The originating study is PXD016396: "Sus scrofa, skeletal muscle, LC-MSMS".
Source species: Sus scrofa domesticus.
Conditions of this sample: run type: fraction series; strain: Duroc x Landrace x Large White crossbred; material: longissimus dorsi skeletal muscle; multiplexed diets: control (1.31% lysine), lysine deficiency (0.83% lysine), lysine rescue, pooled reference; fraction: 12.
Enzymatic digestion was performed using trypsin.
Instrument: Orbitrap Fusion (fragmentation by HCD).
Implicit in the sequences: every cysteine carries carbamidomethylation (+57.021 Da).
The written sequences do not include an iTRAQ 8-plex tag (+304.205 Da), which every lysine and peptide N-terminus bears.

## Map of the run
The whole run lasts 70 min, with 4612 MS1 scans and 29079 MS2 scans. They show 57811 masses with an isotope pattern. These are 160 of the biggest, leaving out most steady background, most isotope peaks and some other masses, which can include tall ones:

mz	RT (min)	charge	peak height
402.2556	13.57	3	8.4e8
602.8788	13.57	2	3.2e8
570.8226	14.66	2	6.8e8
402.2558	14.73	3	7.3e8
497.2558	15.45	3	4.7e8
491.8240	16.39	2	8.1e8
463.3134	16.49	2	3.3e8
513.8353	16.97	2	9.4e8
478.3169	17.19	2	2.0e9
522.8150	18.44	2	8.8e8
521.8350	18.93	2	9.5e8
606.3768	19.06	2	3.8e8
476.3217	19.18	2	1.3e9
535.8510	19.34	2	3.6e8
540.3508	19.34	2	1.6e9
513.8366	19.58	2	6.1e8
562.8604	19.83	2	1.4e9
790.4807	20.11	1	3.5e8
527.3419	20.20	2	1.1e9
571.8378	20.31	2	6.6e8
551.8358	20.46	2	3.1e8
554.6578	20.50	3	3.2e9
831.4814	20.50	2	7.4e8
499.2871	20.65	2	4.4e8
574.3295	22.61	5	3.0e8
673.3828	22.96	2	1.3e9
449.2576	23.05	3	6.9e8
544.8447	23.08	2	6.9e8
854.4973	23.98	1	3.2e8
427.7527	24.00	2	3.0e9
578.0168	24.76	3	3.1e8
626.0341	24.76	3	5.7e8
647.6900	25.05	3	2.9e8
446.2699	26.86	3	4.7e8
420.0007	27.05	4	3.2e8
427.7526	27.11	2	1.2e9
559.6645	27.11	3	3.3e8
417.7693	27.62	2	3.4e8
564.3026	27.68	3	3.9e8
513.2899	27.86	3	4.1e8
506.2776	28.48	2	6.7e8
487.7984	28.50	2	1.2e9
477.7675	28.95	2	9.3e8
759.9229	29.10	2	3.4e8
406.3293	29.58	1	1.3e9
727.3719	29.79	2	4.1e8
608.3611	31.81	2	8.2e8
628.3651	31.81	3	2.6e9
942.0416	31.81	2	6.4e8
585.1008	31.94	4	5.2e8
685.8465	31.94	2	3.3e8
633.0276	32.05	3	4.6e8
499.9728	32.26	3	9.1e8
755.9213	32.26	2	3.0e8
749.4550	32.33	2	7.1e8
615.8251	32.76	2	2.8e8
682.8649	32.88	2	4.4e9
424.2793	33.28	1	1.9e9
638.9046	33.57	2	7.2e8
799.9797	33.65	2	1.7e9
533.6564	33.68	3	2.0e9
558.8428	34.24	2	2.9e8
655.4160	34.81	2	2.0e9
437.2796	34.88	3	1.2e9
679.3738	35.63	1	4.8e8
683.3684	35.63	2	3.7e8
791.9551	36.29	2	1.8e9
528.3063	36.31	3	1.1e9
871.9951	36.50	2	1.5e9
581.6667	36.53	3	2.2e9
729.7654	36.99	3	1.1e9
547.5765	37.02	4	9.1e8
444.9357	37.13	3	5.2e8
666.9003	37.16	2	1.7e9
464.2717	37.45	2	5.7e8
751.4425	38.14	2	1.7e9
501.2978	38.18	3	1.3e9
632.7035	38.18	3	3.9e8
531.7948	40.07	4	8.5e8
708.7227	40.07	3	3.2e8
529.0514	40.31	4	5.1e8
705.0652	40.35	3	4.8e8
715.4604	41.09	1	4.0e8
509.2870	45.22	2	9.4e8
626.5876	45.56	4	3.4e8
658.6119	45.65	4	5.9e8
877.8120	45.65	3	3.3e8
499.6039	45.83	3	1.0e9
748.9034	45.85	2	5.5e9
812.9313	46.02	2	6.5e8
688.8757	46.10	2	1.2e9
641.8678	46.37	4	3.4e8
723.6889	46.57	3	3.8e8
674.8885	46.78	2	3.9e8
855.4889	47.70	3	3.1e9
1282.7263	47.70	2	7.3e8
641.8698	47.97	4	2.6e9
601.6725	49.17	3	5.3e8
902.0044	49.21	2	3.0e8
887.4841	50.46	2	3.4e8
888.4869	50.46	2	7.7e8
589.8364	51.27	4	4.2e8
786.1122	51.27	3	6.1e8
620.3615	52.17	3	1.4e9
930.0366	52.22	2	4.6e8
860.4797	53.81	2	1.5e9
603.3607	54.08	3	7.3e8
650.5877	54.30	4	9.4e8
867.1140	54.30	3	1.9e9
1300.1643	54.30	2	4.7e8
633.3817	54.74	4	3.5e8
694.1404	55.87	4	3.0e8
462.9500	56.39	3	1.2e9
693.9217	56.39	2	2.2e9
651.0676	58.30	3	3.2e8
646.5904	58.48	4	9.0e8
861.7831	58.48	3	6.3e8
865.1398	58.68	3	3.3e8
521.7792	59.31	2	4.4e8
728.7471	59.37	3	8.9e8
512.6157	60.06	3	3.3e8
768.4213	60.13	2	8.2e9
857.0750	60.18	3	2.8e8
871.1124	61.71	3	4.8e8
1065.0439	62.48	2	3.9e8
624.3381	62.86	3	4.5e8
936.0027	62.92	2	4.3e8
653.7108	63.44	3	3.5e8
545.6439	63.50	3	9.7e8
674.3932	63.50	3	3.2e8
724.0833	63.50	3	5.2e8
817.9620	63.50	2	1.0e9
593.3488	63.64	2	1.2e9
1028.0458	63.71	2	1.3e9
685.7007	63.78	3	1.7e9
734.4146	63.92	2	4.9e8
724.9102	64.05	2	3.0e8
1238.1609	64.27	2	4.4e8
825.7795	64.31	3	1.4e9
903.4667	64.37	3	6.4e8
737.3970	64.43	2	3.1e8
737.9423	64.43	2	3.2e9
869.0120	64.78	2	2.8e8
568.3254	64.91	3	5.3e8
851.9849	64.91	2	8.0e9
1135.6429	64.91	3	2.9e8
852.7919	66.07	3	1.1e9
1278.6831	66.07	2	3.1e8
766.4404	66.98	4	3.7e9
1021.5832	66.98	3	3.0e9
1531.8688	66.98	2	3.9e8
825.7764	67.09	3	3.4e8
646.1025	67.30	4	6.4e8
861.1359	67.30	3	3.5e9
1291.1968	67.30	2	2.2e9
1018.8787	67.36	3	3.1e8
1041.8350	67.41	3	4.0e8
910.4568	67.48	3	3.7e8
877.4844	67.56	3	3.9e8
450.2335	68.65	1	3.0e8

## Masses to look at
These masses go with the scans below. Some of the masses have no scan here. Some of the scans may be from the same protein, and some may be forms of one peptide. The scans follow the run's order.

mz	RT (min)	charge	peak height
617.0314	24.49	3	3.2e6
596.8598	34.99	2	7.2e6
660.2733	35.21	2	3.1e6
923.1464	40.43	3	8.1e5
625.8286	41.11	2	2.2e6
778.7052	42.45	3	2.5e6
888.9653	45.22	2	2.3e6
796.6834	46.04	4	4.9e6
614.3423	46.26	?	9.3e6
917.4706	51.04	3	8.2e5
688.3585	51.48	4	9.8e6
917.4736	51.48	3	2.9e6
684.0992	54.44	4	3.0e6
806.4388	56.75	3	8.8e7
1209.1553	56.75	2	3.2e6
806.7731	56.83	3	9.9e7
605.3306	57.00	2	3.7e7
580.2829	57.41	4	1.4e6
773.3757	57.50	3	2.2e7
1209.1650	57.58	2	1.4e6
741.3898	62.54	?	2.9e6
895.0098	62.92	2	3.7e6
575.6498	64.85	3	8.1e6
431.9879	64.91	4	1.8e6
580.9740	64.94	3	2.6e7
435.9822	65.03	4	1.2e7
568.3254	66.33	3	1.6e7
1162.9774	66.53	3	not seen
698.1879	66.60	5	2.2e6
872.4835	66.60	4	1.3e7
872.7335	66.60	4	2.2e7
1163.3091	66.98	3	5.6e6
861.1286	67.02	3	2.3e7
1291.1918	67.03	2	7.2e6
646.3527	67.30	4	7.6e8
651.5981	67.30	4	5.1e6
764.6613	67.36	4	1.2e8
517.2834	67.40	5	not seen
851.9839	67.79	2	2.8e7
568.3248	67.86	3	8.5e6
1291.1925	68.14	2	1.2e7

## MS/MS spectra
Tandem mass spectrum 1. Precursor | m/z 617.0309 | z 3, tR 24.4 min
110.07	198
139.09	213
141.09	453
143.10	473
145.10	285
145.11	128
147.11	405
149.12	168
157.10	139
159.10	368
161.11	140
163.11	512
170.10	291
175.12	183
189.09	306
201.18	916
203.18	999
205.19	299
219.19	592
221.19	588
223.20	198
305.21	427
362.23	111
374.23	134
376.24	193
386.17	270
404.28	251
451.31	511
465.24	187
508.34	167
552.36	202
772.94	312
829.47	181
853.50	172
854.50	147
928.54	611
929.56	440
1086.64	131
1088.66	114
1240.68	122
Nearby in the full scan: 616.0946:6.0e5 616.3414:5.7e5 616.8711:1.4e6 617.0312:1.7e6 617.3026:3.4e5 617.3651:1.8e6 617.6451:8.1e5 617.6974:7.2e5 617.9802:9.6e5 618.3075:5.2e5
Leading candidate: CASLEKTK, 0.30
From: Myosin-1 (MYH1, Q9TV61) (or a close relative), if the peptide is right
Labelled peaks: y1 at 451.31; y2 at 552.36; b1 at 465.24

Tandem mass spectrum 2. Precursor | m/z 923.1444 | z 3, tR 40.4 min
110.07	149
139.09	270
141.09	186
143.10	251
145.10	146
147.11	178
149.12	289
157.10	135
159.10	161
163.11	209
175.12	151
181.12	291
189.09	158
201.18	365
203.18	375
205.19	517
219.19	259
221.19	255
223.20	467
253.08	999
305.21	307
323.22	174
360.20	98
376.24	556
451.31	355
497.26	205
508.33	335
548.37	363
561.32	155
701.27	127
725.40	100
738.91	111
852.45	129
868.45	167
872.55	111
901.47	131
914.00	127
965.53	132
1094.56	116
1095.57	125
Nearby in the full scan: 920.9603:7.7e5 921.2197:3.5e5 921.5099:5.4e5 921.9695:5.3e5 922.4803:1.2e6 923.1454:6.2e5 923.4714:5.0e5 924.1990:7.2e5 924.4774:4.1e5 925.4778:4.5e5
Leading candidate: KM(ox)EGDLNEMEIQLNHANR as its M+1 isotope, 0.40; else KMEGDLNEM(ox)EIQLNHANR as its M+1 isotope, 0.40
From: Myosin-1 (MYH1, Q9TV61) (or a close relative), if the peptide is right
Labelled peaks, taking the likeliest candidate: y4 at 497.26; y1 at 175.12; imm(H) at 110.07; y8 at 965.53; b10²⁺ at 901.47; y7 at 852.45; y9 iso1 at 1095.57; y9 at 1094.56; y3 at 360.20

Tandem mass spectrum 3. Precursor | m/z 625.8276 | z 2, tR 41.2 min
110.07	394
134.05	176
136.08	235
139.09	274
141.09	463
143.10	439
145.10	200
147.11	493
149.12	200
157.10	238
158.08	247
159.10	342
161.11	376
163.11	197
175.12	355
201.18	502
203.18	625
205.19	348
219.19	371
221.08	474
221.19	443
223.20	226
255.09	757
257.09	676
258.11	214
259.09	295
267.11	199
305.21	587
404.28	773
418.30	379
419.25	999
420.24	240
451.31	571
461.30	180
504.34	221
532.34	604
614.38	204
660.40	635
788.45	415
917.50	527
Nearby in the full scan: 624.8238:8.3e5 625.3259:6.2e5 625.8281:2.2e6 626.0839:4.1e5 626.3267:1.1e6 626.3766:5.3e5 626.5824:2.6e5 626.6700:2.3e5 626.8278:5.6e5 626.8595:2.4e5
Leading candidate: NLQQEISD, 0.99
From: Myosin-1 (MYH1, Q9TV61) (or a close relative)
Labelled peaks: b1 at 419.25; b3 at 660.40; b2 at 532.34; b5 at 917.50; y2 at 221.08; b4 at 788.45; a2 at 504.34; y1 at 134.05

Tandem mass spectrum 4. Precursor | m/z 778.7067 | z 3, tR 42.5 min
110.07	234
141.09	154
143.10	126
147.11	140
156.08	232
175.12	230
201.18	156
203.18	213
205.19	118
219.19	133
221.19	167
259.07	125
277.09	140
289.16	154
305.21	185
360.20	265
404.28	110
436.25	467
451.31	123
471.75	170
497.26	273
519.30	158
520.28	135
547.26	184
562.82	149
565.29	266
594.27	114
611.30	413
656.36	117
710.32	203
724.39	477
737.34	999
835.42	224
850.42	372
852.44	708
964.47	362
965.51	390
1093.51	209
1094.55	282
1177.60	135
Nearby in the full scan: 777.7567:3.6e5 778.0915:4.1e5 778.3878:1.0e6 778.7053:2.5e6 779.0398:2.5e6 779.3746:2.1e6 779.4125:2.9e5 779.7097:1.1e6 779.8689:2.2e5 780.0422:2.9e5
Leading candidate: MEGDLNEM(ox)EIQLNHANR, 0.99
From: Myosin-1 (MYH1, Q9TV61) (or a close relative)
Labelled peaks: b4 at 737.34; y7 at 852.44; y6 at 724.39; b1 at 436.25; y5 at 611.30; y8 at 965.51; b5 at 850.42; b6 at 964.47; y9 at 1094.55; y4 at 497.26; b2 at 565.29; y3 at 360.20; imm(H) at 110.07; y1 at 175.12; y7-NH3 at 835.42; b7 at 1093.51; y2 at 289.16; EM(ox) internal at 277.09; y10-CH4SO at 1177.60; EM(ox)-H2O internal at 259.07; y5-NH3 at 594.27

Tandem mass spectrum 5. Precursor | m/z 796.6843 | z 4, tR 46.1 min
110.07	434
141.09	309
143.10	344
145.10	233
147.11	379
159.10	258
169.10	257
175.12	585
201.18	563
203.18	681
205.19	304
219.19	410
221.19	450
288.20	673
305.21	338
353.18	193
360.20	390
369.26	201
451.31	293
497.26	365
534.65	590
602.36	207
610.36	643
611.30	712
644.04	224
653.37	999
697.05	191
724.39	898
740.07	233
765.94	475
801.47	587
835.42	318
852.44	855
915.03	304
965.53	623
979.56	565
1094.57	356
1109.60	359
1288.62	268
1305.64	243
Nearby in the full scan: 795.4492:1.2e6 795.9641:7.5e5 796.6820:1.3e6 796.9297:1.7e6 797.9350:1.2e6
Leading candidate: KKMEGDLNEMEIQLNHANR as its M+1 isotope, 0.99
From: Myosin-1 (MYH1, Q9TV61) (or a close relative)
Labelled peaks: b9³⁺ at 653.37; y6 at 724.39; y7 at 852.44; y5 at 611.30; b8³⁺ at 610.36; y8 at 965.53; b6³⁺ at 534.65; b6²⁺ at 801.47; y1 at 175.12; b9²⁺ at 979.56; imm(H) at 110.07; y3 at 360.20; y4 at 497.26; b11²⁺ at 1109.60; y9 at 1094.57; y7-NH3 at 835.42; b8²⁺ at 915.03; b11³⁺ at 740.07; b1²⁺ at 369.26; b10³⁺ at 697.05

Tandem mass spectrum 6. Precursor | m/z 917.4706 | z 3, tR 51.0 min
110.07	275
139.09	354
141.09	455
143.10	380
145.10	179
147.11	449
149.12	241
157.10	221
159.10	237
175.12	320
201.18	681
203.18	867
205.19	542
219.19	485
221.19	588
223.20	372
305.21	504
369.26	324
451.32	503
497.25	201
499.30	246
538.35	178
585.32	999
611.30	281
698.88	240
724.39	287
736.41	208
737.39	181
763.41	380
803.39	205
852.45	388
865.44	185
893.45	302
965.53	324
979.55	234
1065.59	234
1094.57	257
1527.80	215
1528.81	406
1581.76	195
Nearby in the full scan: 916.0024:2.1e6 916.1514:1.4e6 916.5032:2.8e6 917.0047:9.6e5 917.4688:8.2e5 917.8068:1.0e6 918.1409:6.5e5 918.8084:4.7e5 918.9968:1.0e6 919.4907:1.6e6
Against scan 4, the neutral mass is about 416.29 Da heavier. Recurring here: scan 4's y1, y4, y5, y6, y7, y8 and y9.
Leading candidate: KMEGDLNEMEIQLNHANR, 0.99
From: Myosin-1 (MYH1, Q9TV61) (or a close relative)
Labelled peaks: b5²⁺ at 585.32; y7 at 852.45; b8²⁺ at 763.41; b1²⁺ at 369.26; y8 at 965.53; y1 at 175.12; b10²⁺ at 893.45; y6 at 724.39; y5 at 611.30; imm(H) at 110.07; y9 at 1094.57; b3²⁺ at 499.30; b7²⁺ at 698.88; y4 at 497.25; y13 at 1581.76

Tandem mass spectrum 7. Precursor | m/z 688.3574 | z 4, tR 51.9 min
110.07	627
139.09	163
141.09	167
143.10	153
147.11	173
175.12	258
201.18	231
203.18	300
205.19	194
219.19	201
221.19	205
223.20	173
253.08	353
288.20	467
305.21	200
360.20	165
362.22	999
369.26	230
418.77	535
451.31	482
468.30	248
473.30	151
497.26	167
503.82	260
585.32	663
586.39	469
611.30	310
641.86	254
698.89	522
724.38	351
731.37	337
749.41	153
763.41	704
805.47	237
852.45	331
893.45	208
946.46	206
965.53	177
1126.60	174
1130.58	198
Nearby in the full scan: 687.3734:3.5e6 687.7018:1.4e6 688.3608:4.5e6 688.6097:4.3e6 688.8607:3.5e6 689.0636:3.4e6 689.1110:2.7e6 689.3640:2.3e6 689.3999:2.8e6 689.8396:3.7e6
Same neutral mass as scan 6, at another charge. The peaks in common include that scan's b8²⁺, b10²⁺, y1, y4, y5, y6, y7 and y8.
Leading candidate: KMEGDLNEMEIQLNHANR, 0.99
From: Myosin-1 (MYH1, Q9TV61) (or a close relative)
Labelled peaks: b8²⁺ at 763.41; b5²⁺ at 585.32; imm(H) at 110.07; b7²⁺ at 698.89; y6 at 724.38; y7 at 852.45; y5 at 611.30; y1 at 175.12; b6²⁺ at 641.86; b1²⁺ at 369.26; b10²⁺ at 893.45; y8 at 965.53; y4 at 497.26; y3 at 360.20

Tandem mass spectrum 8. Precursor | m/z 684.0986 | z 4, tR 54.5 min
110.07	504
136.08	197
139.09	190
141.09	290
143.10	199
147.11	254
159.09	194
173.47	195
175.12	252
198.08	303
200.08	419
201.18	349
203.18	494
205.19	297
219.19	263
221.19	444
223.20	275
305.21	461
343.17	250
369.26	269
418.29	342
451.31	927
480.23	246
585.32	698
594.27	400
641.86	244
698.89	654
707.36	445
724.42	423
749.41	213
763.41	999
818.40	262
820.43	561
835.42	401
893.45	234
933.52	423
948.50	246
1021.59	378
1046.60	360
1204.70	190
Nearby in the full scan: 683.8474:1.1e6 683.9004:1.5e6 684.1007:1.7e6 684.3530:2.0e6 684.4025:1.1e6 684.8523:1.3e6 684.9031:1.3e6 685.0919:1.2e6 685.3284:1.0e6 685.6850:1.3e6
Relative to scan 6, the neutral mass is about 17.02 Da lighter. Recurring here: that scan's b1²⁺, b5²⁺, b7²⁺, b8²⁺, b10²⁺ and y1. Moved by the same mass: that scan's y4 to 480.23, y5 to 594.27, y6 to 707.36, y7 to 835.42, y8 to 948.50.
Leading candidate: KMEGDLNEMEIQLNHAN(-nh3)R, 0.70
From: Myosin-1 (MYH1, Q9TV61) (or a close relative), if the peptide is right
Labelled peaks: b8²⁺ at 763.41; b5²⁺ at 585.32; b7²⁺ at 698.89; imm(H) at 110.07; y6 at 707.36; y7 at 835.42; y5 at 594.27; b1²⁺ at 369.26; y7-NH3 at 818.40; y1 at 175.12; y3 at 343.17; y8 at 948.50; y4 at 480.23; b6²⁺ at 641.86; b10²⁺ at 893.45

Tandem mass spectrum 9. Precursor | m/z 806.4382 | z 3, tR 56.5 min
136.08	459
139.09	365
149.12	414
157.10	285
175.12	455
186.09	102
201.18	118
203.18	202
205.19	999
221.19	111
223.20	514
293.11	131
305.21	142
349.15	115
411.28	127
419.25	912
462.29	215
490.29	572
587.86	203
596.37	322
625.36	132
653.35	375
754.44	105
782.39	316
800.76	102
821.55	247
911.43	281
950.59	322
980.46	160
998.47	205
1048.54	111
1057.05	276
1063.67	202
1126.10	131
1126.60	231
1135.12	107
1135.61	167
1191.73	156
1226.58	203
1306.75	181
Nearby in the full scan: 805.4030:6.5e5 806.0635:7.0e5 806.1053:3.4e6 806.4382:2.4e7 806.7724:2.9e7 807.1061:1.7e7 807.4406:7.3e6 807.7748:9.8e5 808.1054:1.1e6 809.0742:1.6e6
Leading candidate: NAYEESLDQLETLKR, 0.99
From: Myosin-1 (MYH1, Q9TV61) (or a close relative)
Labelled peaks: b1 at 419.25; b2 at 490.29; imm(Y) at 136.08; y1 at 175.12; b3 at 653.35; y5 at 950.59; y7²⁺ at 596.37; b4 at 782.39; b5 at 911.43; y4 at 821.55; a2 at 462.29; b6 at 998.47; y7-NH3²⁺ at 587.86; b8 at 1226.58; y6 at 1063.67; y8 at 1306.75; b6-H2O at 980.46; y7 at 1191.73; a3 at 625.36; YE internal at 293.11; y4²⁺ at 411.28; parent-NH3³⁺ at 800.76

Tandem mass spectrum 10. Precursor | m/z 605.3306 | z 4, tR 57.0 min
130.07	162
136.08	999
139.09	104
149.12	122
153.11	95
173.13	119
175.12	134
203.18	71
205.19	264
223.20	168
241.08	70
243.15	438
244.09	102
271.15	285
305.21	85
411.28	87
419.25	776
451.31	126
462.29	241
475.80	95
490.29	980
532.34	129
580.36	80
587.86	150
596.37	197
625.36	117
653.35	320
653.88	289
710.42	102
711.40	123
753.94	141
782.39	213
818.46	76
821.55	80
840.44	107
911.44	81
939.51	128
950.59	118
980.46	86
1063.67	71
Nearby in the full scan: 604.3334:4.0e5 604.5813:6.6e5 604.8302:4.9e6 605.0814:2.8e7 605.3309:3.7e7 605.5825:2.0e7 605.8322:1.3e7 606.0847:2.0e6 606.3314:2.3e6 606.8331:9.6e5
Leading candidate: NAYEESLDQLETLKR as its M+1 isotope, 0.99
From: Myosin-1 (MYH1, Q9TV61) (or a close relative)
Labelled peaks: imm(Y) at 136.08; b2 at 490.29; b1 at 419.25; b3 at 653.35; y8²⁺ at 653.88; a2 at 462.29; b4 at 782.39; y7²⁺ at 596.37; y7-NH3²⁺ at 587.86; y10²⁺ at 753.94; y1 at 175.12; y6²⁺ at 532.34; y5 at 950.59; a3 at 625.36; y9²⁺ at 710.42; DQ internal at 244.09; y5²⁺ at 475.80; y4²⁺ at 411.28; b6-H2O at 980.46; b5 at 911.44; y4 at 821.55; y11²⁺ at 818.46; y6 at 1063.67

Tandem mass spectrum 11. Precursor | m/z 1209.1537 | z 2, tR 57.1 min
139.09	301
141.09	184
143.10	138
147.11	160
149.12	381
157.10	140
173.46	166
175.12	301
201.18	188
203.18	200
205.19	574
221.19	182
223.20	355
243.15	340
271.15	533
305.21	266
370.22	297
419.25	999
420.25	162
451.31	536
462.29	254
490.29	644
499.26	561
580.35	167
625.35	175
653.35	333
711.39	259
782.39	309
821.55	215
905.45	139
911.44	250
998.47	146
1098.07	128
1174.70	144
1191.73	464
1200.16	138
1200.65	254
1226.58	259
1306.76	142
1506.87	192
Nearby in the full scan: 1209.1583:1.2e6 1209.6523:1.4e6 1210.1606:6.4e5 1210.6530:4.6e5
The same neutral mass as scan 9, in a different charge state. Shared peaks include scan 9's b4, b5, b6, b8, y1, y4, y7 and y8.
Leading candidate: NAYEESLDQLETLKR, 0.99
From: Myosin-1 (MYH1, Q9TV61) (or a close relative)
Labelled peaks: b1 at 419.25; b2 at 490.29; y7 at 1191.73; b3 at 653.35; b4 at 782.39; y1 at 175.12; whole tag at 305.21; b8 at 1226.58; parent-NH3²⁺ at 1200.65; a2 at 462.29; b5 at 911.44; y4 at 821.55; y10 at 1506.87; a3 at 625.35; b6 at 998.47; y7-NH3 at 1174.70; y8 at 1306.76; parent-H2O²⁺ at 1200.16

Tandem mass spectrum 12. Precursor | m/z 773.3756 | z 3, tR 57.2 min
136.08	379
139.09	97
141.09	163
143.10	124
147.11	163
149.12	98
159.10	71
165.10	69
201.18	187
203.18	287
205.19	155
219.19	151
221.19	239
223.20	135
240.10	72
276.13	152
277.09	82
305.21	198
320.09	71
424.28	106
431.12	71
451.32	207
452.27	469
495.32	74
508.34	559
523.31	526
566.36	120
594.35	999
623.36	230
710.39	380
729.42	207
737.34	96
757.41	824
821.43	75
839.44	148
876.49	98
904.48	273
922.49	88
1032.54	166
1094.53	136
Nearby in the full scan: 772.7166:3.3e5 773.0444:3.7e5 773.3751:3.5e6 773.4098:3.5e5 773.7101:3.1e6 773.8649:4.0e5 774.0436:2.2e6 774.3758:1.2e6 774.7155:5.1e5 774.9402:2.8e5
Leading candidate: FAAYFQQGDM(ox)ESNGK as its M+1 isotope, 0.85
From: Glucose-6-phosphate isomerase (GPI, P08059)
Labelled peaks: b3 at 594.35; b4 at 757.41; y2 at 508.34; b2 at 523.31; b1 at 452.27; imm(Y) at 136.08; b5 at 904.48; y1 at 451.32; a4 at 729.42; b6 at 1032.54; FQ internal at 276.13; a3 at 566.36; a1 at 424.28; a5 at 876.49; M(ox)E internal at 277.09; y5-NH3 at 821.43; a2 at 495.32; GDM(ox) internal at 320.09

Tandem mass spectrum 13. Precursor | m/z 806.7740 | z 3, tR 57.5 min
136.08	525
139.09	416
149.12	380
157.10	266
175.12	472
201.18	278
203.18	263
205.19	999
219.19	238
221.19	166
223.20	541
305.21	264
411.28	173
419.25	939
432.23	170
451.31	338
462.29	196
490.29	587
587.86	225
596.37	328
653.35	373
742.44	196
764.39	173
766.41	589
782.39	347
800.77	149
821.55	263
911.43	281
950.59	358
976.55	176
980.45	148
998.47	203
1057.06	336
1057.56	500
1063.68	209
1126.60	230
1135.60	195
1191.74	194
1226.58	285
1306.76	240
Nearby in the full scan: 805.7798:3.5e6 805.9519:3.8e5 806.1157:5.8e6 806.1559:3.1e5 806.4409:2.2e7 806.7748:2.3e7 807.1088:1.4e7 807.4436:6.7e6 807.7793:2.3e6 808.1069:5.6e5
Leading candidate: NAYEESLDQLETLKR as its M+1 isotope, 0.99
From: Myosin-1 (MYH1, Q9TV61) (or a close relative)
Labelled peaks: b1 at 419.25; b2 at 490.29; imm(Y) at 136.08; y1 at 175.12; b3 at 653.35; y5 at 950.59; b4 at 782.39; y7²⁺ at 596.37; b8 at 1226.58; b5 at 911.43; y4 at 821.55; y8 at 1306.76; y7-NH3²⁺ at 587.86; y6 at 1063.68; b6 at 998.47; a2 at 462.29; y7 at 1191.74; b4-H2O at 764.39; y4²⁺ at 411.28; parent-NH3³⁺ at 800.77; b6-H2O at 980.45

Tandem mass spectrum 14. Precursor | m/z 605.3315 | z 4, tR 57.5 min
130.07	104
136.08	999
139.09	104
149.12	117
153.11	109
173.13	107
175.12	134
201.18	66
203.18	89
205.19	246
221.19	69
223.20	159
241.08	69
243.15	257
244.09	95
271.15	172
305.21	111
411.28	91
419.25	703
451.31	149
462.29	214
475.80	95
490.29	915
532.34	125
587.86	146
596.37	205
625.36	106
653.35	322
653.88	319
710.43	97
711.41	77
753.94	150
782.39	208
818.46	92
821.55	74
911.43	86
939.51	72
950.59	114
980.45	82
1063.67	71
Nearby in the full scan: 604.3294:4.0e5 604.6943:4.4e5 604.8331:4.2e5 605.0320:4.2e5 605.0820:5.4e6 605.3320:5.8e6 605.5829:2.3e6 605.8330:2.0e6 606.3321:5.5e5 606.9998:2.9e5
Leading candidate: NAYEESLDQLETLKR as its M+1 isotope, 0.99
From: Myosin-1 (MYH1, Q9TV61) (or a close relative)
Labelled peaks: imm(Y) at 136.08; b2 at 490.29; b1 at 419.25; b3 at 653.35; y8²⁺ at 653.88; a2 at 462.29; b4 at 782.39; y7²⁺ at 596.37; y10²⁺ at 753.94; y7-NH3²⁺ at 587.86; y1 at 175.12; y6²⁺ at 532.34; y5 at 950.59; a3 at 625.36; y9²⁺ at 710.43; y5²⁺ at 475.80; DQ internal at 244.09; y11²⁺ at 818.46; y4²⁺ at 411.28; b5 at 911.43; b6-H2O at 980.45; y4 at 821.55; y6 at 1063.67

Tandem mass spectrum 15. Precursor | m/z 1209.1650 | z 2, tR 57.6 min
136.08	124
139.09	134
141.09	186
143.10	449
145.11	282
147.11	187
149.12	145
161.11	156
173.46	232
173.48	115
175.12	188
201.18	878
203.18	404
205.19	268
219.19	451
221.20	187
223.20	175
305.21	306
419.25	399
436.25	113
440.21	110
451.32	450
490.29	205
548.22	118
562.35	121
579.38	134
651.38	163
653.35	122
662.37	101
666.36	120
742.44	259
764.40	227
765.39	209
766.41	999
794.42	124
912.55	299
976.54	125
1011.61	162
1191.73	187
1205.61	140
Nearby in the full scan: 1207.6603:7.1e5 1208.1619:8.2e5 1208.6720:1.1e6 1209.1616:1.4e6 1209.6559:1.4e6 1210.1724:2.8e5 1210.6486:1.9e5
Same precursor as scan 11. The peaks in common include scan 11's b1, b2, b3, y1 and y7.
Leading candidate: NAYEESLDQLETLKR, 0.90
From: Myosin-1 (MYH1, Q9TV61) (or a close relative)
Labelled peaks: b1 at 419.25; whole tag at 305.21; b4-H2O at 764.40; b2 at 490.29; y1 at 175.12; y7 at 1191.73; imm(Y) at 136.08; b3 at 653.35

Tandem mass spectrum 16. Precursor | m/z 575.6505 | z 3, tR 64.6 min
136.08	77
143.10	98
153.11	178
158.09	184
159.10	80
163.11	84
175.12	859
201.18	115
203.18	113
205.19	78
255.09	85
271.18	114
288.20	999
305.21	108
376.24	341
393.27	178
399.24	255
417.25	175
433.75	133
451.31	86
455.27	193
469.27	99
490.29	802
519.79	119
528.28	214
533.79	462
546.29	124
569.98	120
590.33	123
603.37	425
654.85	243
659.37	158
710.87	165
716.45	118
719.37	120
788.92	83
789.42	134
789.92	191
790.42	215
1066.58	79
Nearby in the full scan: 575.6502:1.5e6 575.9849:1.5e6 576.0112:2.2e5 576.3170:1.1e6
Leading candidate: ANLLQAEIEELR with a sodium ion in place of a proton (+21.982 Da); the site is not settled, 0.90
From: Myosin-1 (MYH1, Q9TV61) (or a close relative)
Labelled peaks: y2 at 288.20; y1 at 175.12; b2 at 490.29; b3 at 603.37; b1 at 376.24; y3-H2O at 399.24; y4-H2O at 528.28; y1-NH3 at 158.09; y3 at 417.25; y5 at 659.37; y4 at 546.29; parent-NH3³⁺ at 569.98; b4 at 716.45; y2-NH3 at 271.18; b7 at 1066.58

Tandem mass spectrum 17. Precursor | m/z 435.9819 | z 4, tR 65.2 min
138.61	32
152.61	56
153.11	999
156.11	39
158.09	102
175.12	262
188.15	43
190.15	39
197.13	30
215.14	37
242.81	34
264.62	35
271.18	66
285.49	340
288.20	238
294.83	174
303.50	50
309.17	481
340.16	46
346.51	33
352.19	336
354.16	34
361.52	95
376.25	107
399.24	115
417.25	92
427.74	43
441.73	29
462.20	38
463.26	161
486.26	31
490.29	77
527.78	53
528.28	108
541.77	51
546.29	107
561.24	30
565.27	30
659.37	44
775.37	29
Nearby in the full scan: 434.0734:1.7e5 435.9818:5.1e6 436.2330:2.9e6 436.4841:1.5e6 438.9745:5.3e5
Relative to scan 16, this peptide measures about 15.97 Da heavier. Recurring here: that scan's b2, y1, y2, y3, y4 and y5.
Leading candidate: ANLLQAEIEELR + a calcium ion in place of two protons (+37.947 Da) (site open), 0.90
From: Myosin-1 (MYH1, Q9TV61) (or a close relative)
Labelled peaks: y1 at 175.12; y2 at 288.20; y3-H2O at 399.24; y4-H2O at 528.28; y4 at 546.29; y1-NH3 at 158.09; y3 at 417.25; b2 at 490.29; y2-NH3 at 271.18; y5 at 659.37

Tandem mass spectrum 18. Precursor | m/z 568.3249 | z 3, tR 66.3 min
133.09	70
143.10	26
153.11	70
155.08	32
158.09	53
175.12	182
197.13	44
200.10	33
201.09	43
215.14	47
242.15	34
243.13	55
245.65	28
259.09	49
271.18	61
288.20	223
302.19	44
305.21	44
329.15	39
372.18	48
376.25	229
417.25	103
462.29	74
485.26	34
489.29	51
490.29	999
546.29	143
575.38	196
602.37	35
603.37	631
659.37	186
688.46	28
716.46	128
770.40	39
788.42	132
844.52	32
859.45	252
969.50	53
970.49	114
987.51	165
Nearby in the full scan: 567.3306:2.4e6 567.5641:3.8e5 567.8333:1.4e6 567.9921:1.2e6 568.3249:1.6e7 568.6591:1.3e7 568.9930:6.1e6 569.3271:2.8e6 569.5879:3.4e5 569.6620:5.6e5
Relative to scan 16, the neutral mass is about 21.98 Da lighter. The peaks in common include that scan's b2, b3, b4, y1, y2, y3, y4 and y5.
Leading candidate: ANLLQAEIEELR, 0.99
From: Myosin-1 (MYH1, Q9TV61) (or a close relative)
Labelled peaks: b2 at 490.29; b3 at 603.37; y7 at 859.45; y2 at 288.20; a3 at 575.38; y5 at 659.37; y1 at 175.12; y8 at 987.51; y4 at 546.29; y6 at 788.42; b4 at 716.46; y8-NH3 at 970.49; y3 at 417.25; a2 at 462.29; y2-NH3 at 271.18; EI internal at 243.13; y8-H2O at 969.50; y1-NH3 at 158.09; EE internal at 259.09; EIE internal at 372.18; EI-CO internal at 215.14; AE internal at 201.09; QAE internal at 329.15; y6-H2O at 770.40; LQ internal at 242.15; y8-H2O²⁺ at 485.26; QA internal at 200.10; b5 at 844.52; a4 at 688.46

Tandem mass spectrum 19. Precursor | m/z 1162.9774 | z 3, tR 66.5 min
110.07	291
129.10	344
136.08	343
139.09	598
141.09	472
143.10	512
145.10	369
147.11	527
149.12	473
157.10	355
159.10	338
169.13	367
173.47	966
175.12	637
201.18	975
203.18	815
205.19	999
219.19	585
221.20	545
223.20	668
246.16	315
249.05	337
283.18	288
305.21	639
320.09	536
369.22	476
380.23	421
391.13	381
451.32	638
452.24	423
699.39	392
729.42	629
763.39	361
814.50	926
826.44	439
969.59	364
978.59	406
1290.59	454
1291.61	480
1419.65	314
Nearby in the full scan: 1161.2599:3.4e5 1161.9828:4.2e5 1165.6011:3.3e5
Leading candidate: KKLETDISQIQGEMEDIIQEAR, 0.90
From: Myosin-1 (MYH1, Q9TV61)
Labelled peaks: b6²⁺ at 814.50; y1 at 175.12; y6 at 729.42; y11 at 1290.59; y7-H2O at 826.44; b9²⁺ at 978.59; b9-H2O²⁺ at 969.59; y2 at 246.16

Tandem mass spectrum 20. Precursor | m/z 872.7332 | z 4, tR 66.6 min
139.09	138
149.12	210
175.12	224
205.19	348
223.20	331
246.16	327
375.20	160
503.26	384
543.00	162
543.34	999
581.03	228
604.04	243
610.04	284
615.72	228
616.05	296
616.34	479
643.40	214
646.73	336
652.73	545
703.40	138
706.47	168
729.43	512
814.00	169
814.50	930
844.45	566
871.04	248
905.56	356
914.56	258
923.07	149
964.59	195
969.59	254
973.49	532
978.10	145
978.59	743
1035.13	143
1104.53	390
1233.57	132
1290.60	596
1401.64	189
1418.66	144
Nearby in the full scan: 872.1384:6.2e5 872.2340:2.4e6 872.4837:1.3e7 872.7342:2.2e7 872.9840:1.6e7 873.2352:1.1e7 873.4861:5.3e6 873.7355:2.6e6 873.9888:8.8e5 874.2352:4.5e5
Leading candidate: KKLETDISQIQGEMEDIIQEAR as its M+1 isotope, 0.99
From: Myosin-1 (MYH1, Q9TV61)
Labelled peaks: b6³⁺ at 543.34; b6²⁺ at 814.50; b9²⁺ at 978.59; y11 at 1290.60; y7 at 844.45; b9³⁺ at 652.73; y8 at 973.49; y6 at 729.43; y5 at 616.34; y9 at 1104.53; y4 at 503.26; b8-H2O²⁺ at 905.56; y2 at 246.16; b8³⁺ at 610.04; b8²⁺ at 914.56; b9-H2O²⁺ at 969.59; b7²⁺ at 871.04; b7³⁺ at 581.03; y1 at 175.12; y12-NH3 at 1401.64; b4²⁺ at 706.47; y3 at 375.20; y12 at 1418.66; b10²⁺ at 1035.13; y10 at 1233.57

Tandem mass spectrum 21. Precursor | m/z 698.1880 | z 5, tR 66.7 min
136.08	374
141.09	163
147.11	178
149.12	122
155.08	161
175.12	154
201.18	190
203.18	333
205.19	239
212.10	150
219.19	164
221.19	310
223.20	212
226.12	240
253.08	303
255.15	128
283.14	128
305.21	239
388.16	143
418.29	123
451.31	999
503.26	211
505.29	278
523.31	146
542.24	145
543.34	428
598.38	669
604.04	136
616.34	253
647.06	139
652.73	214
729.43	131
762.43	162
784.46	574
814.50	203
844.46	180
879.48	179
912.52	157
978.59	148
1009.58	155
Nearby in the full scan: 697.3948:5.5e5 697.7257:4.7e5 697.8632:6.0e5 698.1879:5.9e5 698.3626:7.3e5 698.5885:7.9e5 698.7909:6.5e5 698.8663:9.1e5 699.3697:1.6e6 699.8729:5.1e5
Same neutral mass as scan 19, at another charge and at about the same time. Shared peaks include that scan's b6²⁺, b9²⁺, y1 and y6.
Leading candidate: KKLETDISQIQGEMEDIIQEAR, 0.90
From: Myosin-1 (MYH1, Q9TV61)
Labelled peaks: b6³⁺ at 543.34; y5 at 616.34; b9³⁺ at 652.73; y4 at 503.26; b6²⁺ at 814.50; y7 at 844.46; y1 at 175.12; b9²⁺ at 978.59; y6 at 729.43

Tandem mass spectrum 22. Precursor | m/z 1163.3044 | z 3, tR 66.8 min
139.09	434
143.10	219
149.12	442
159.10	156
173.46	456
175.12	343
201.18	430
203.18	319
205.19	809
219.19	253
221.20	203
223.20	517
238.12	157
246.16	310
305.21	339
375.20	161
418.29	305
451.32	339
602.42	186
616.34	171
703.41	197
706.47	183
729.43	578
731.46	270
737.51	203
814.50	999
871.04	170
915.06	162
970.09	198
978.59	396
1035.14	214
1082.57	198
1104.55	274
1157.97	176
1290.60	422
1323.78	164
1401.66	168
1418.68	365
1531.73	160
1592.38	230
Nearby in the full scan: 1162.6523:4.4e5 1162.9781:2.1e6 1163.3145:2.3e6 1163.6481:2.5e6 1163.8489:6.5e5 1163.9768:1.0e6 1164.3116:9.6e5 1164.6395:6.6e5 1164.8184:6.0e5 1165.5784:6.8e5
Leading candidate: KKLETDISQIQGEMEDIIQEAR as its M+1 isotope, 0.95
From: Myosin-1 (MYH1, Q9TV61)
Labelled peaks: b6²⁺ at 814.50; y6 at 729.43; y11 at 1290.60; b9²⁺ at 978.59; y12 at 1418.68; y1 at 175.12; y2 at 246.16; y9 at 1104.55; b10²⁺ at 1035.14; b1 at 737.51; b9-NH3²⁺ at 970.09; b4²⁺ at 706.47; y5 at 616.34; b7²⁺ at 871.04; y3 at 375.20; y13 at 1531.73

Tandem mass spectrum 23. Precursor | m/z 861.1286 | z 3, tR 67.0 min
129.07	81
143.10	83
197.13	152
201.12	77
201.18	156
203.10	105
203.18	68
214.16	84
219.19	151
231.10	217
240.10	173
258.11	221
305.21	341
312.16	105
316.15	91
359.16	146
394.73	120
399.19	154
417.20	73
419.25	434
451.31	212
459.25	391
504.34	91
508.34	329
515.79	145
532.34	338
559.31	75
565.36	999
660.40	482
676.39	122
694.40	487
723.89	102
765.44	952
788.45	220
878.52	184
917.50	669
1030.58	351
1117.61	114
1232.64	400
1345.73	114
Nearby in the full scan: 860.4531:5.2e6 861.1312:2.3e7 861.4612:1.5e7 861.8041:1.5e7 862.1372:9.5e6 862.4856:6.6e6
Relative to scan 3, the neutral mass is about 1330.72 Da heavier. Shared peaks include that scan's b1, b2, b3, b4 and b5.
Leading candidate: NLQQEISDLTEQIAEGGK, 0.99
From: Myosin-1 (MYH1, Q9TV61) (or a close relative)
Labelled peaks: y3 at 565.36; y5 at 765.44; b5 at 917.50; y4 at 694.40; b3 at 660.40; b1 at 419.25; b8 at 1232.64; b6 at 1030.58; b2 at 532.34; y2 at 508.34; QE internal at 258.11; b4 at 788.45; TE internal at 231.10; y1 at 451.31; y6 at 878.52; QE-H2O internal at 240.10; TEQ internal at 359.16; y4-H2O at 676.39; b9 at 1345.73; b7 at 1117.61; TE-CO internal at 203.10; y11-H2O²⁺ at 723.89; ISD internal at 316.15; a2 at 504.34; IS internal at 201.12; y8-H2O²⁺ at 559.31; SDLT internal at 417.20

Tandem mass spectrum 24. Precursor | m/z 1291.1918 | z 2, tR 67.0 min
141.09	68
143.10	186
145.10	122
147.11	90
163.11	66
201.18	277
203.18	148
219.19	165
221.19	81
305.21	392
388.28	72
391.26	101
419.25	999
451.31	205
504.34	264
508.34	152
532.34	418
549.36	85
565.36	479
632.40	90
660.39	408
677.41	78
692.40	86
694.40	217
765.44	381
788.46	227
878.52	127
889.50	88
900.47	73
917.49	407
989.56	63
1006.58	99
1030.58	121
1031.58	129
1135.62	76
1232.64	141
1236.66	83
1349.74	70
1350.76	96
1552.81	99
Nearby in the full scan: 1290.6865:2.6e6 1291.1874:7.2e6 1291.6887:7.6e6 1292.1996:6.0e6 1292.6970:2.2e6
The same neutral mass as scan 23, in a different charge state and at about the same time. The peaks in common include scan 23's b6, b8, y1, y2, y3, y4, y5 and y6.
Leading candidate: NLQQEISDLTEQIAEGGK, 0.99
From: Myosin-1 (MYH1, Q9TV61) (or a close relative)
Labelled peaks: b1 at 419.25; y3 at 565.36; b2 at 532.34; b3 at 660.39; b5 at 917.49; y5 at 765.44; a2 at 504.34; b4 at 788.46; y4 at 694.40; y1 at 451.31; y2 at 508.34; b8 at 1232.64; b6 iso1 at 1031.58; y6 at 878.52; b6 at 1030.58; a1 at 391.26; y7 at 1006.58; y10 iso1 at 1350.76; a3 at 632.40; a5 at 889.50; y9 at 1236.66; y8 at 1135.62; b5-NH3 at 900.47; y10 at 1349.74; y7-NH3 at 989.56

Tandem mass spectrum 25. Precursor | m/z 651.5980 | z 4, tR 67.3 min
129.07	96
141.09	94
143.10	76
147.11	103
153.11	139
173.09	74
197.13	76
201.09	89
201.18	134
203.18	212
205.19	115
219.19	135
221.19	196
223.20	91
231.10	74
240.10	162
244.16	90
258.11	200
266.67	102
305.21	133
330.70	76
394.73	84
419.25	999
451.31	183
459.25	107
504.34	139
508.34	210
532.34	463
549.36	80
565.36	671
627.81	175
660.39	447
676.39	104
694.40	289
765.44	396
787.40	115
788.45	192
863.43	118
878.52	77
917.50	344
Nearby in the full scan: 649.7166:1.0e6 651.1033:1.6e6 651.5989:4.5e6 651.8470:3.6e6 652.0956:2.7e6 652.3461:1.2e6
Compared with scan 24, this peptide measures about 21.99 Da heavier. Shared peaks include that scan's b4, b5, y1, y2, y3, y4, y5 and y6.
Leading candidate: NLQQEISDLTEQIAEGGK plus a sodium ion in place of a proton (+21.982 Da), site not determined, 0.90
From: Myosin-1 (MYH1, Q9TV61) (or a close relative)
Labelled peaks: b1 at 419.25; y3 at 565.36; b2 at 532.34; b3 at 660.39; y5 at 765.44; b5 at 917.50; y4 at 694.40; y2 at 508.34; QE internal at 258.11; b4 at 788.45; y1 at 451.31; QE-H2O internal at 240.10; a2 at 504.34; y12²⁺ at 787.40; y4-H2O at 676.39; AE internal at 201.09; y6 at 878.52; AE-CO internal at 173.09

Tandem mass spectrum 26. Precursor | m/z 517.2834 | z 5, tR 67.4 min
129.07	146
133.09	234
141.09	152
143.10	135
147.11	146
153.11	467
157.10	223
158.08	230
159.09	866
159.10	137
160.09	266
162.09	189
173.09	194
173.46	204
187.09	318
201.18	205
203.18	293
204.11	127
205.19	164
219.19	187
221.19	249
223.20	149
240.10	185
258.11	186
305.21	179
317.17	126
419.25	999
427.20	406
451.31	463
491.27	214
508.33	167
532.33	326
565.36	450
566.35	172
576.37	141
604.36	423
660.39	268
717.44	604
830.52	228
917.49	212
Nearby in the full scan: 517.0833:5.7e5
Leading candidate: NLQQEISDLTEQIAEGGK as its M+1 isotope, 0.90
From: Myosin-1 (MYH1, Q9TV61) (or a close relative)
Labelled peaks: b1 at 419.25; y1 at 451.31; y3 at 565.36; b2 at 532.33; b3 at 660.39; b5 at 917.49; AEG internal at 258.11; whole tag at 305.21; y2 at 508.33

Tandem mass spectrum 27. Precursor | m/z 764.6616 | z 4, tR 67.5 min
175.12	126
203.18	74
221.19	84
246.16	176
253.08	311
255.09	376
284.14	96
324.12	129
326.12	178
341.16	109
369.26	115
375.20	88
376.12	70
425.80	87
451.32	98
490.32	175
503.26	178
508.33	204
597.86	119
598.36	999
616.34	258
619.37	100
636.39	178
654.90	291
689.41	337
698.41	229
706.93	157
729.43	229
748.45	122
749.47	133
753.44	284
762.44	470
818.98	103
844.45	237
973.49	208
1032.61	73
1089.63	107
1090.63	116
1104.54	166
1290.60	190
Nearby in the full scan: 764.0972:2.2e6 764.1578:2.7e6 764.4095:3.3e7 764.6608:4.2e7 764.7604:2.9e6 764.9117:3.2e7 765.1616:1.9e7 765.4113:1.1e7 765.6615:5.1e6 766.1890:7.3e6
Leading candidate: KLETDISQIQGEMEDIIQEAR as its M+1 isotope, 0.98
From: Myosin-1 (MYH1, Q9TV61)
Labelled peaks: b5²⁺ at 598.36; b8²⁺ at 762.44; b7-H2O²⁺ at 689.41; b6²⁺ at 654.90; b8-H2O²⁺ at 753.44; y5 at 616.34; y7 at 844.45; b7²⁺ at 698.41; y6 at 729.43; y8 at 973.49; y11 at 1290.60; y4 at 503.26; y2 at 246.16; b3²⁺ at 490.32; y9 at 1104.54; y1 at 175.12; b1²⁺ at 369.26; b9²⁺ at 818.98; y3 at 375.20; b2²⁺ at 425.80; MED internal at 376.12

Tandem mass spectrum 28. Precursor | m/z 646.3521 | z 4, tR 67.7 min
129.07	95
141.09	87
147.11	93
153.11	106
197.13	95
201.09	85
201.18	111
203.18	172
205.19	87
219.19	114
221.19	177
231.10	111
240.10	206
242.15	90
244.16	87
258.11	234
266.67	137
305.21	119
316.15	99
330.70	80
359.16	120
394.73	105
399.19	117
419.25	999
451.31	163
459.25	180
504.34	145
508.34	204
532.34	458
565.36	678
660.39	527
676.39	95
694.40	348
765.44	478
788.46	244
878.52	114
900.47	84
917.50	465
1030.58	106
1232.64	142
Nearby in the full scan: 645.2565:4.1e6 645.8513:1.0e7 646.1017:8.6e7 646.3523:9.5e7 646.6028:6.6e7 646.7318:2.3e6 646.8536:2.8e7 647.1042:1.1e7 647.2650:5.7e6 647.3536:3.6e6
Leading candidate: NLQQEISDLTEQIAEGGK as its M+1 isotope, 0.98
From: Myosin-1 (MYH1, Q9TV61) (or a close relative)
Labelled peaks: b1 at 419.25; y3 at 565.36; b3 at 660.39; y5 at 765.44; b5 at 917.50; b2 at 532.34; y4 at 694.40; b4 at 788.46; QE internal at 258.11; QE-H2O internal at 240.10; y2 at 508.34; y1 at 451.31; a2 at 504.34; b8 at 1232.64; TEQ internal at 359.16; y6 at 878.52; TE internal at 231.10; b6 at 1030.58; ISD internal at 316.15; y4-H2O at 676.39; LQ internal at 242.15; AE internal at 201.09; b5-NH3 at 900.47

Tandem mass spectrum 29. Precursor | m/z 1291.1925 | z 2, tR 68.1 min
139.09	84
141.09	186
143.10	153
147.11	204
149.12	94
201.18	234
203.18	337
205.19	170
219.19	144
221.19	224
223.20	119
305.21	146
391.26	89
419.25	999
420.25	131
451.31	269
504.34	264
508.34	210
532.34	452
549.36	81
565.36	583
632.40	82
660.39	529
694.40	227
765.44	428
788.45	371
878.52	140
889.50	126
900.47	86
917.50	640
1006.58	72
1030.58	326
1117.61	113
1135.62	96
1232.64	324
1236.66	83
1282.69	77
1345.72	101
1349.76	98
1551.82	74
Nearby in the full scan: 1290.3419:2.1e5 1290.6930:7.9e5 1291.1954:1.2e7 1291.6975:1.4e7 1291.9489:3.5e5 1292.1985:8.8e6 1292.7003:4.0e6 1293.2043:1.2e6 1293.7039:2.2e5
Same precursor as scan 24. The peaks in common include that scan's y3, y4, y5, y6, y7, y8, y9 and y10.
Leading candidate: NLQQEISDLTEQIAEGGK, 0.99
From: Myosin-1 (MYH1, Q9TV61) (or a close relative)
Labelled peaks: b1 at 419.25; b5 at 917.50; y3 at 565.36; b3 at 660.39; b2 at 532.34; y5 at 765.44; b4 at 788.45; b6 at 1030.58; b8 at 1232.64; y1 at 451.31; a2 at 504.34; y4 at 694.40; y2 at 508.34; y6 at 878.52; a5 at 889.50; b7 at 1117.61; b9 at 1345.72; y10 at 1349.76; y8 at 1135.62; a1 at 391.26; b5-NH3 at 900.47; y9 at 1236.66; a3 at 632.40; parent-NH3²⁺ at 1282.69; y12 at 1551.82; y7 at 1006.58

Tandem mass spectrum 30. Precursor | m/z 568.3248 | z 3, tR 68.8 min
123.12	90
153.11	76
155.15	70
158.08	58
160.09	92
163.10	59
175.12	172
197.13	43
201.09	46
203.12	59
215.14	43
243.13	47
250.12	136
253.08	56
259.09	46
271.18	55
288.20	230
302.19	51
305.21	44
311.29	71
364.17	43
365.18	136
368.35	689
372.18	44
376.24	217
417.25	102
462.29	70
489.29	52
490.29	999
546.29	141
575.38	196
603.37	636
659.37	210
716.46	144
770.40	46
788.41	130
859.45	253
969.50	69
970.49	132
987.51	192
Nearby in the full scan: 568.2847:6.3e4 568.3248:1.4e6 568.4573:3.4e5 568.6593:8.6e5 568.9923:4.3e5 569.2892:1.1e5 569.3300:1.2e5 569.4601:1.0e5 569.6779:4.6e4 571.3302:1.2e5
Same precursor as scan 18, but 2 min later. Recurring here: that scan's y1, y2, y3, y4, y5, y6, y7 and y8.
Leading candidate: ANLLQAEIEELR, 0.99
From: Myosin-1 (MYH1, Q9TV61) (or a close relative)
Labelled peaks: b2 at 490.29; b3 at 603.37; y7 at 859.45; y2 at 288.20; y5 at 659.37; a3 at 575.38; y8 at 987.51; y1 at 175.12; b4 at 716.46; y4 at 546.29; y8-NH3 at 970.49; y6 at 788.41; y3 at 417.25; a2 at 462.29; y8-H2O at 969.50; y2-NH3 at 271.18; EI internal at 243.13; y6-H2O at 770.40; EE internal at 259.09; AE internal at 201.09; EIE internal at 372.18; EI-CO internal at 215.14

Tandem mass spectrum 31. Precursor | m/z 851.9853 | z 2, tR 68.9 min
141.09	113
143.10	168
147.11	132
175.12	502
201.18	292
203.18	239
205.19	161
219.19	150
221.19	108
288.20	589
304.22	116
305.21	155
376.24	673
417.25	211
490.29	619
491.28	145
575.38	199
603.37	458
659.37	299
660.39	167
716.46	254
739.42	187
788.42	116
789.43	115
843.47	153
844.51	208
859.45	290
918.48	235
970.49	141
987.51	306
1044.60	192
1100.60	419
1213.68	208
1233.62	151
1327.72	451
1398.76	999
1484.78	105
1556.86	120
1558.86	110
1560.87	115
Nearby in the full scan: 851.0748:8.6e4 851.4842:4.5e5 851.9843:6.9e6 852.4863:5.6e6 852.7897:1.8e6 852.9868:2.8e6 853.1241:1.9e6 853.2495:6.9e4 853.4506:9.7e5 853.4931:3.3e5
The same neutral mass as scan 18, in a different charge state, but 3 min later. The peaks in common include scan 18's b5, y1, y2, y3, y5, y6, y7 and y8.
Leading candidate: ANLLQAEIEELR, 0.99
From: Myosin-1 (MYH1, Q9TV61) (or a close relative)
Labelled peaks: b10-NH3 at 1398.76; b1 at 376.24; b2 at 490.29; y2 at 288.20; y1 at 175.12; b3 at 603.37; y11 at 1327.72; y9 at 1100.60; y8 at 987.51; y5 at 659.37; y7 at 859.45; b4 at 716.46; y3 at 417.25; y10 at 1213.68; b5 at 844.51; a3 at 575.38; b7 at 1044.60; parent-NH3²⁺ at 843.47; y8-NH3 at 970.49; y6 at 788.42

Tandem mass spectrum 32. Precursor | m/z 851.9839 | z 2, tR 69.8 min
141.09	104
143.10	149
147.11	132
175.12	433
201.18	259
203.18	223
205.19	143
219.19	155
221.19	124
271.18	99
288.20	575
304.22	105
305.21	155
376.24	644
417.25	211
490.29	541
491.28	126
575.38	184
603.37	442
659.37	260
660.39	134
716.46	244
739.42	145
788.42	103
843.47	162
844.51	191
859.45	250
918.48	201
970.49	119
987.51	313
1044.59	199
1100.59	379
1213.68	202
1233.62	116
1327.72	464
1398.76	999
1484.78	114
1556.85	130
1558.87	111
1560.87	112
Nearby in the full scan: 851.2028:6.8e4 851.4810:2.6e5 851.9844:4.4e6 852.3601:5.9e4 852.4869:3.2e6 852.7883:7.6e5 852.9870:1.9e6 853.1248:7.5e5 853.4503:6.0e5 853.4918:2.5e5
Same neutral mass as scan 18, in a different charge state, but 3 min later. The peaks in common include that scan's b5, y1, y2, y3, y5, y6, y7 and y8.
Leading candidate: ANLLQAEIEELR, 0.99
From: Myosin-1 (MYH1, Q9TV61) (or a close relative)
Labelled peaks: b10-NH3 at 1398.76; b1 at 376.24; y2 at 288.20; b2 at 490.29; y11 at 1327.72; b3 at 603.37; y1 at 175.12; y9 at 1100.59; y8 at 987.51; y5 at 659.37; y7 at 859.45; b4 at 716.46; y3 at 417.25; y10 at 1213.68; b7 at 1044.59; b5 at 844.51; a3 at 575.38; parent-NH3²⁺ at 843.47; y8-NH3 at 970.49; y6 at 788.42; y2-NH3 at 271.18

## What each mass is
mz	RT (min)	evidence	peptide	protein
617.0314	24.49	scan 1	CASLEKTK (only a guess)	MYH1 (or a close relative), if the peptide is right
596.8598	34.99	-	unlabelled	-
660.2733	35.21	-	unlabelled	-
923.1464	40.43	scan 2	KM(ox)EGDLNEMEIQLNHANR as its M+1 isotope (only a guess)	MYH1 (or a close relative), if the peptide is right
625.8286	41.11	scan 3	NLQQEISD	MYH1 (or a close relative)
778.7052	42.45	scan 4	MEGDLNEM(ox)EIQLNHANR	MYH1 (or a close relative)
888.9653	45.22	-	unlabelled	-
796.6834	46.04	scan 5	KKMEGDLNEMEIQLNHANR as its M+1 isotope	MYH1 (or a close relative)
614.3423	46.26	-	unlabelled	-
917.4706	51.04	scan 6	KMEGDLNEMEIQLNHANR	MYH1 (or a close relative)
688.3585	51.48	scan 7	KMEGDLNEMEIQLNHANR	MYH1 (or a close relative)
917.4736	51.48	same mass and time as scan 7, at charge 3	KMEGDLNEMEIQLNHANR	MYH1 (or a close relative)
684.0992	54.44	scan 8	KMEGDLNEMEIQLNHAN(-nh3)R (uncertain)	MYH1 (or a close relative), if the peptide is right
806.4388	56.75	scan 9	NAYEESLDQLETLKR	MYH1 (or a close relative)
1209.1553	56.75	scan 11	NAYEESLDQLETLKR	MYH1 (or a close relative)
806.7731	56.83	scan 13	NAYEESLDQLETLKR as its M+1 isotope	MYH1 (or a close relative)
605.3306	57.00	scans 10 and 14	NAYEESLDQLETLKR as its M+1 isotope	MYH1 (or a close relative)
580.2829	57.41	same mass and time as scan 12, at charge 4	FAAYFQQGDM(ox)ESNGK as its M+1 isotope	GPI
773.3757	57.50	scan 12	FAAYFQQGDM(ox)ESNGK as its M+1 isotope	GPI
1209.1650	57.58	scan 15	NAYEESLDQLETLKR	MYH1 (or a close relative)
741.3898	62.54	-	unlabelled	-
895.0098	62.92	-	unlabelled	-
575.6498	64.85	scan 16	ANLLQAEIEELR with a sodium ion in place of a proton (+21.982 Da); the site is not settled	MYH1 (or a close relative)
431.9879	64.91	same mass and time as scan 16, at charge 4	ANLLQAEIEELR, carrying a sodium ion in place of a proton (+21.982 Da) at an undetermined site	MYH1 (or a close relative)
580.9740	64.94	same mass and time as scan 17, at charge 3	ANLLQAEIEELR with a calcium ion in place of two protons (+37.947 Da) (unlocalised)	MYH1 (or a close relative)
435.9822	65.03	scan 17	ANLLQAEIEELR + a calcium ion in place of two protons (+37.947 Da) (site open)	MYH1 (or a close relative)
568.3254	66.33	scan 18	ANLLQAEIEELR	MYH1 (or a close relative)
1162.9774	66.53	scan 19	KKLETDISQIQGEMEDIIQEAR	MYH1
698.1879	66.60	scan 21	KKLETDISQIQGEMEDIIQEAR	MYH1
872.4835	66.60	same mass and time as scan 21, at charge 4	KKLETDISQIQGEMEDIIQEAR	MYH1
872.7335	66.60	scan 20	KKLETDISQIQGEMEDIIQEAR as its M+1 isotope	MYH1
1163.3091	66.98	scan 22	KKLETDISQIQGEMEDIIQEAR as its M+1 isotope	MYH1
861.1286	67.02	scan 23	NLQQEISDLTEQIAEGGK	MYH1 (or a close relative)
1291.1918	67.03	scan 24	NLQQEISDLTEQIAEGGK	MYH1 (or a close relative)
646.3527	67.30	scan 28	NLQQEISDLTEQIAEGGK as its M+1 isotope	MYH1 (or a close relative)
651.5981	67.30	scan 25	NLQQEISDLTEQIAEGGK, carrying a sodium ion in place of a proton (+21.982 Da) at an undetermined site	MYH1 (or a close relative)
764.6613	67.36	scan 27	KLETDISQIQGEMEDIIQEAR as its M+1 isotope	MYH1
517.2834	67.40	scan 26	NLQQEISDLTEQIAEGGK as its M+1 isotope	MYH1 (or a close relative)
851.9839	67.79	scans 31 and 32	ANLLQAEIEELR	MYH1 (or a close relative)
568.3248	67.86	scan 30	ANLLQAEIEELR	MYH1 (or a close relative)
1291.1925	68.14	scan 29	NLQQEISDLTEQIAEGGK	MYH1 (or a close relative)

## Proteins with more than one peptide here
- Scans 3, 4, 5, 6, 7, 9, 10, 11, 13, 14, 15, 16, 17, 18, 19, 20, 21, 22, 23, 24, 25, 26, 27, 28, 29, 30, 31 and 32: 9 peptides of Myosin-1 (MYH1, Q9TV61). These scans cover residues 1490-1504, 1508-1525, 1620-1638, 1682-1693 and 1732-1753 of its 1939 residues. 7 of the peptides could also come from a close relative. Scans 1, 2 and 8 may belong here too.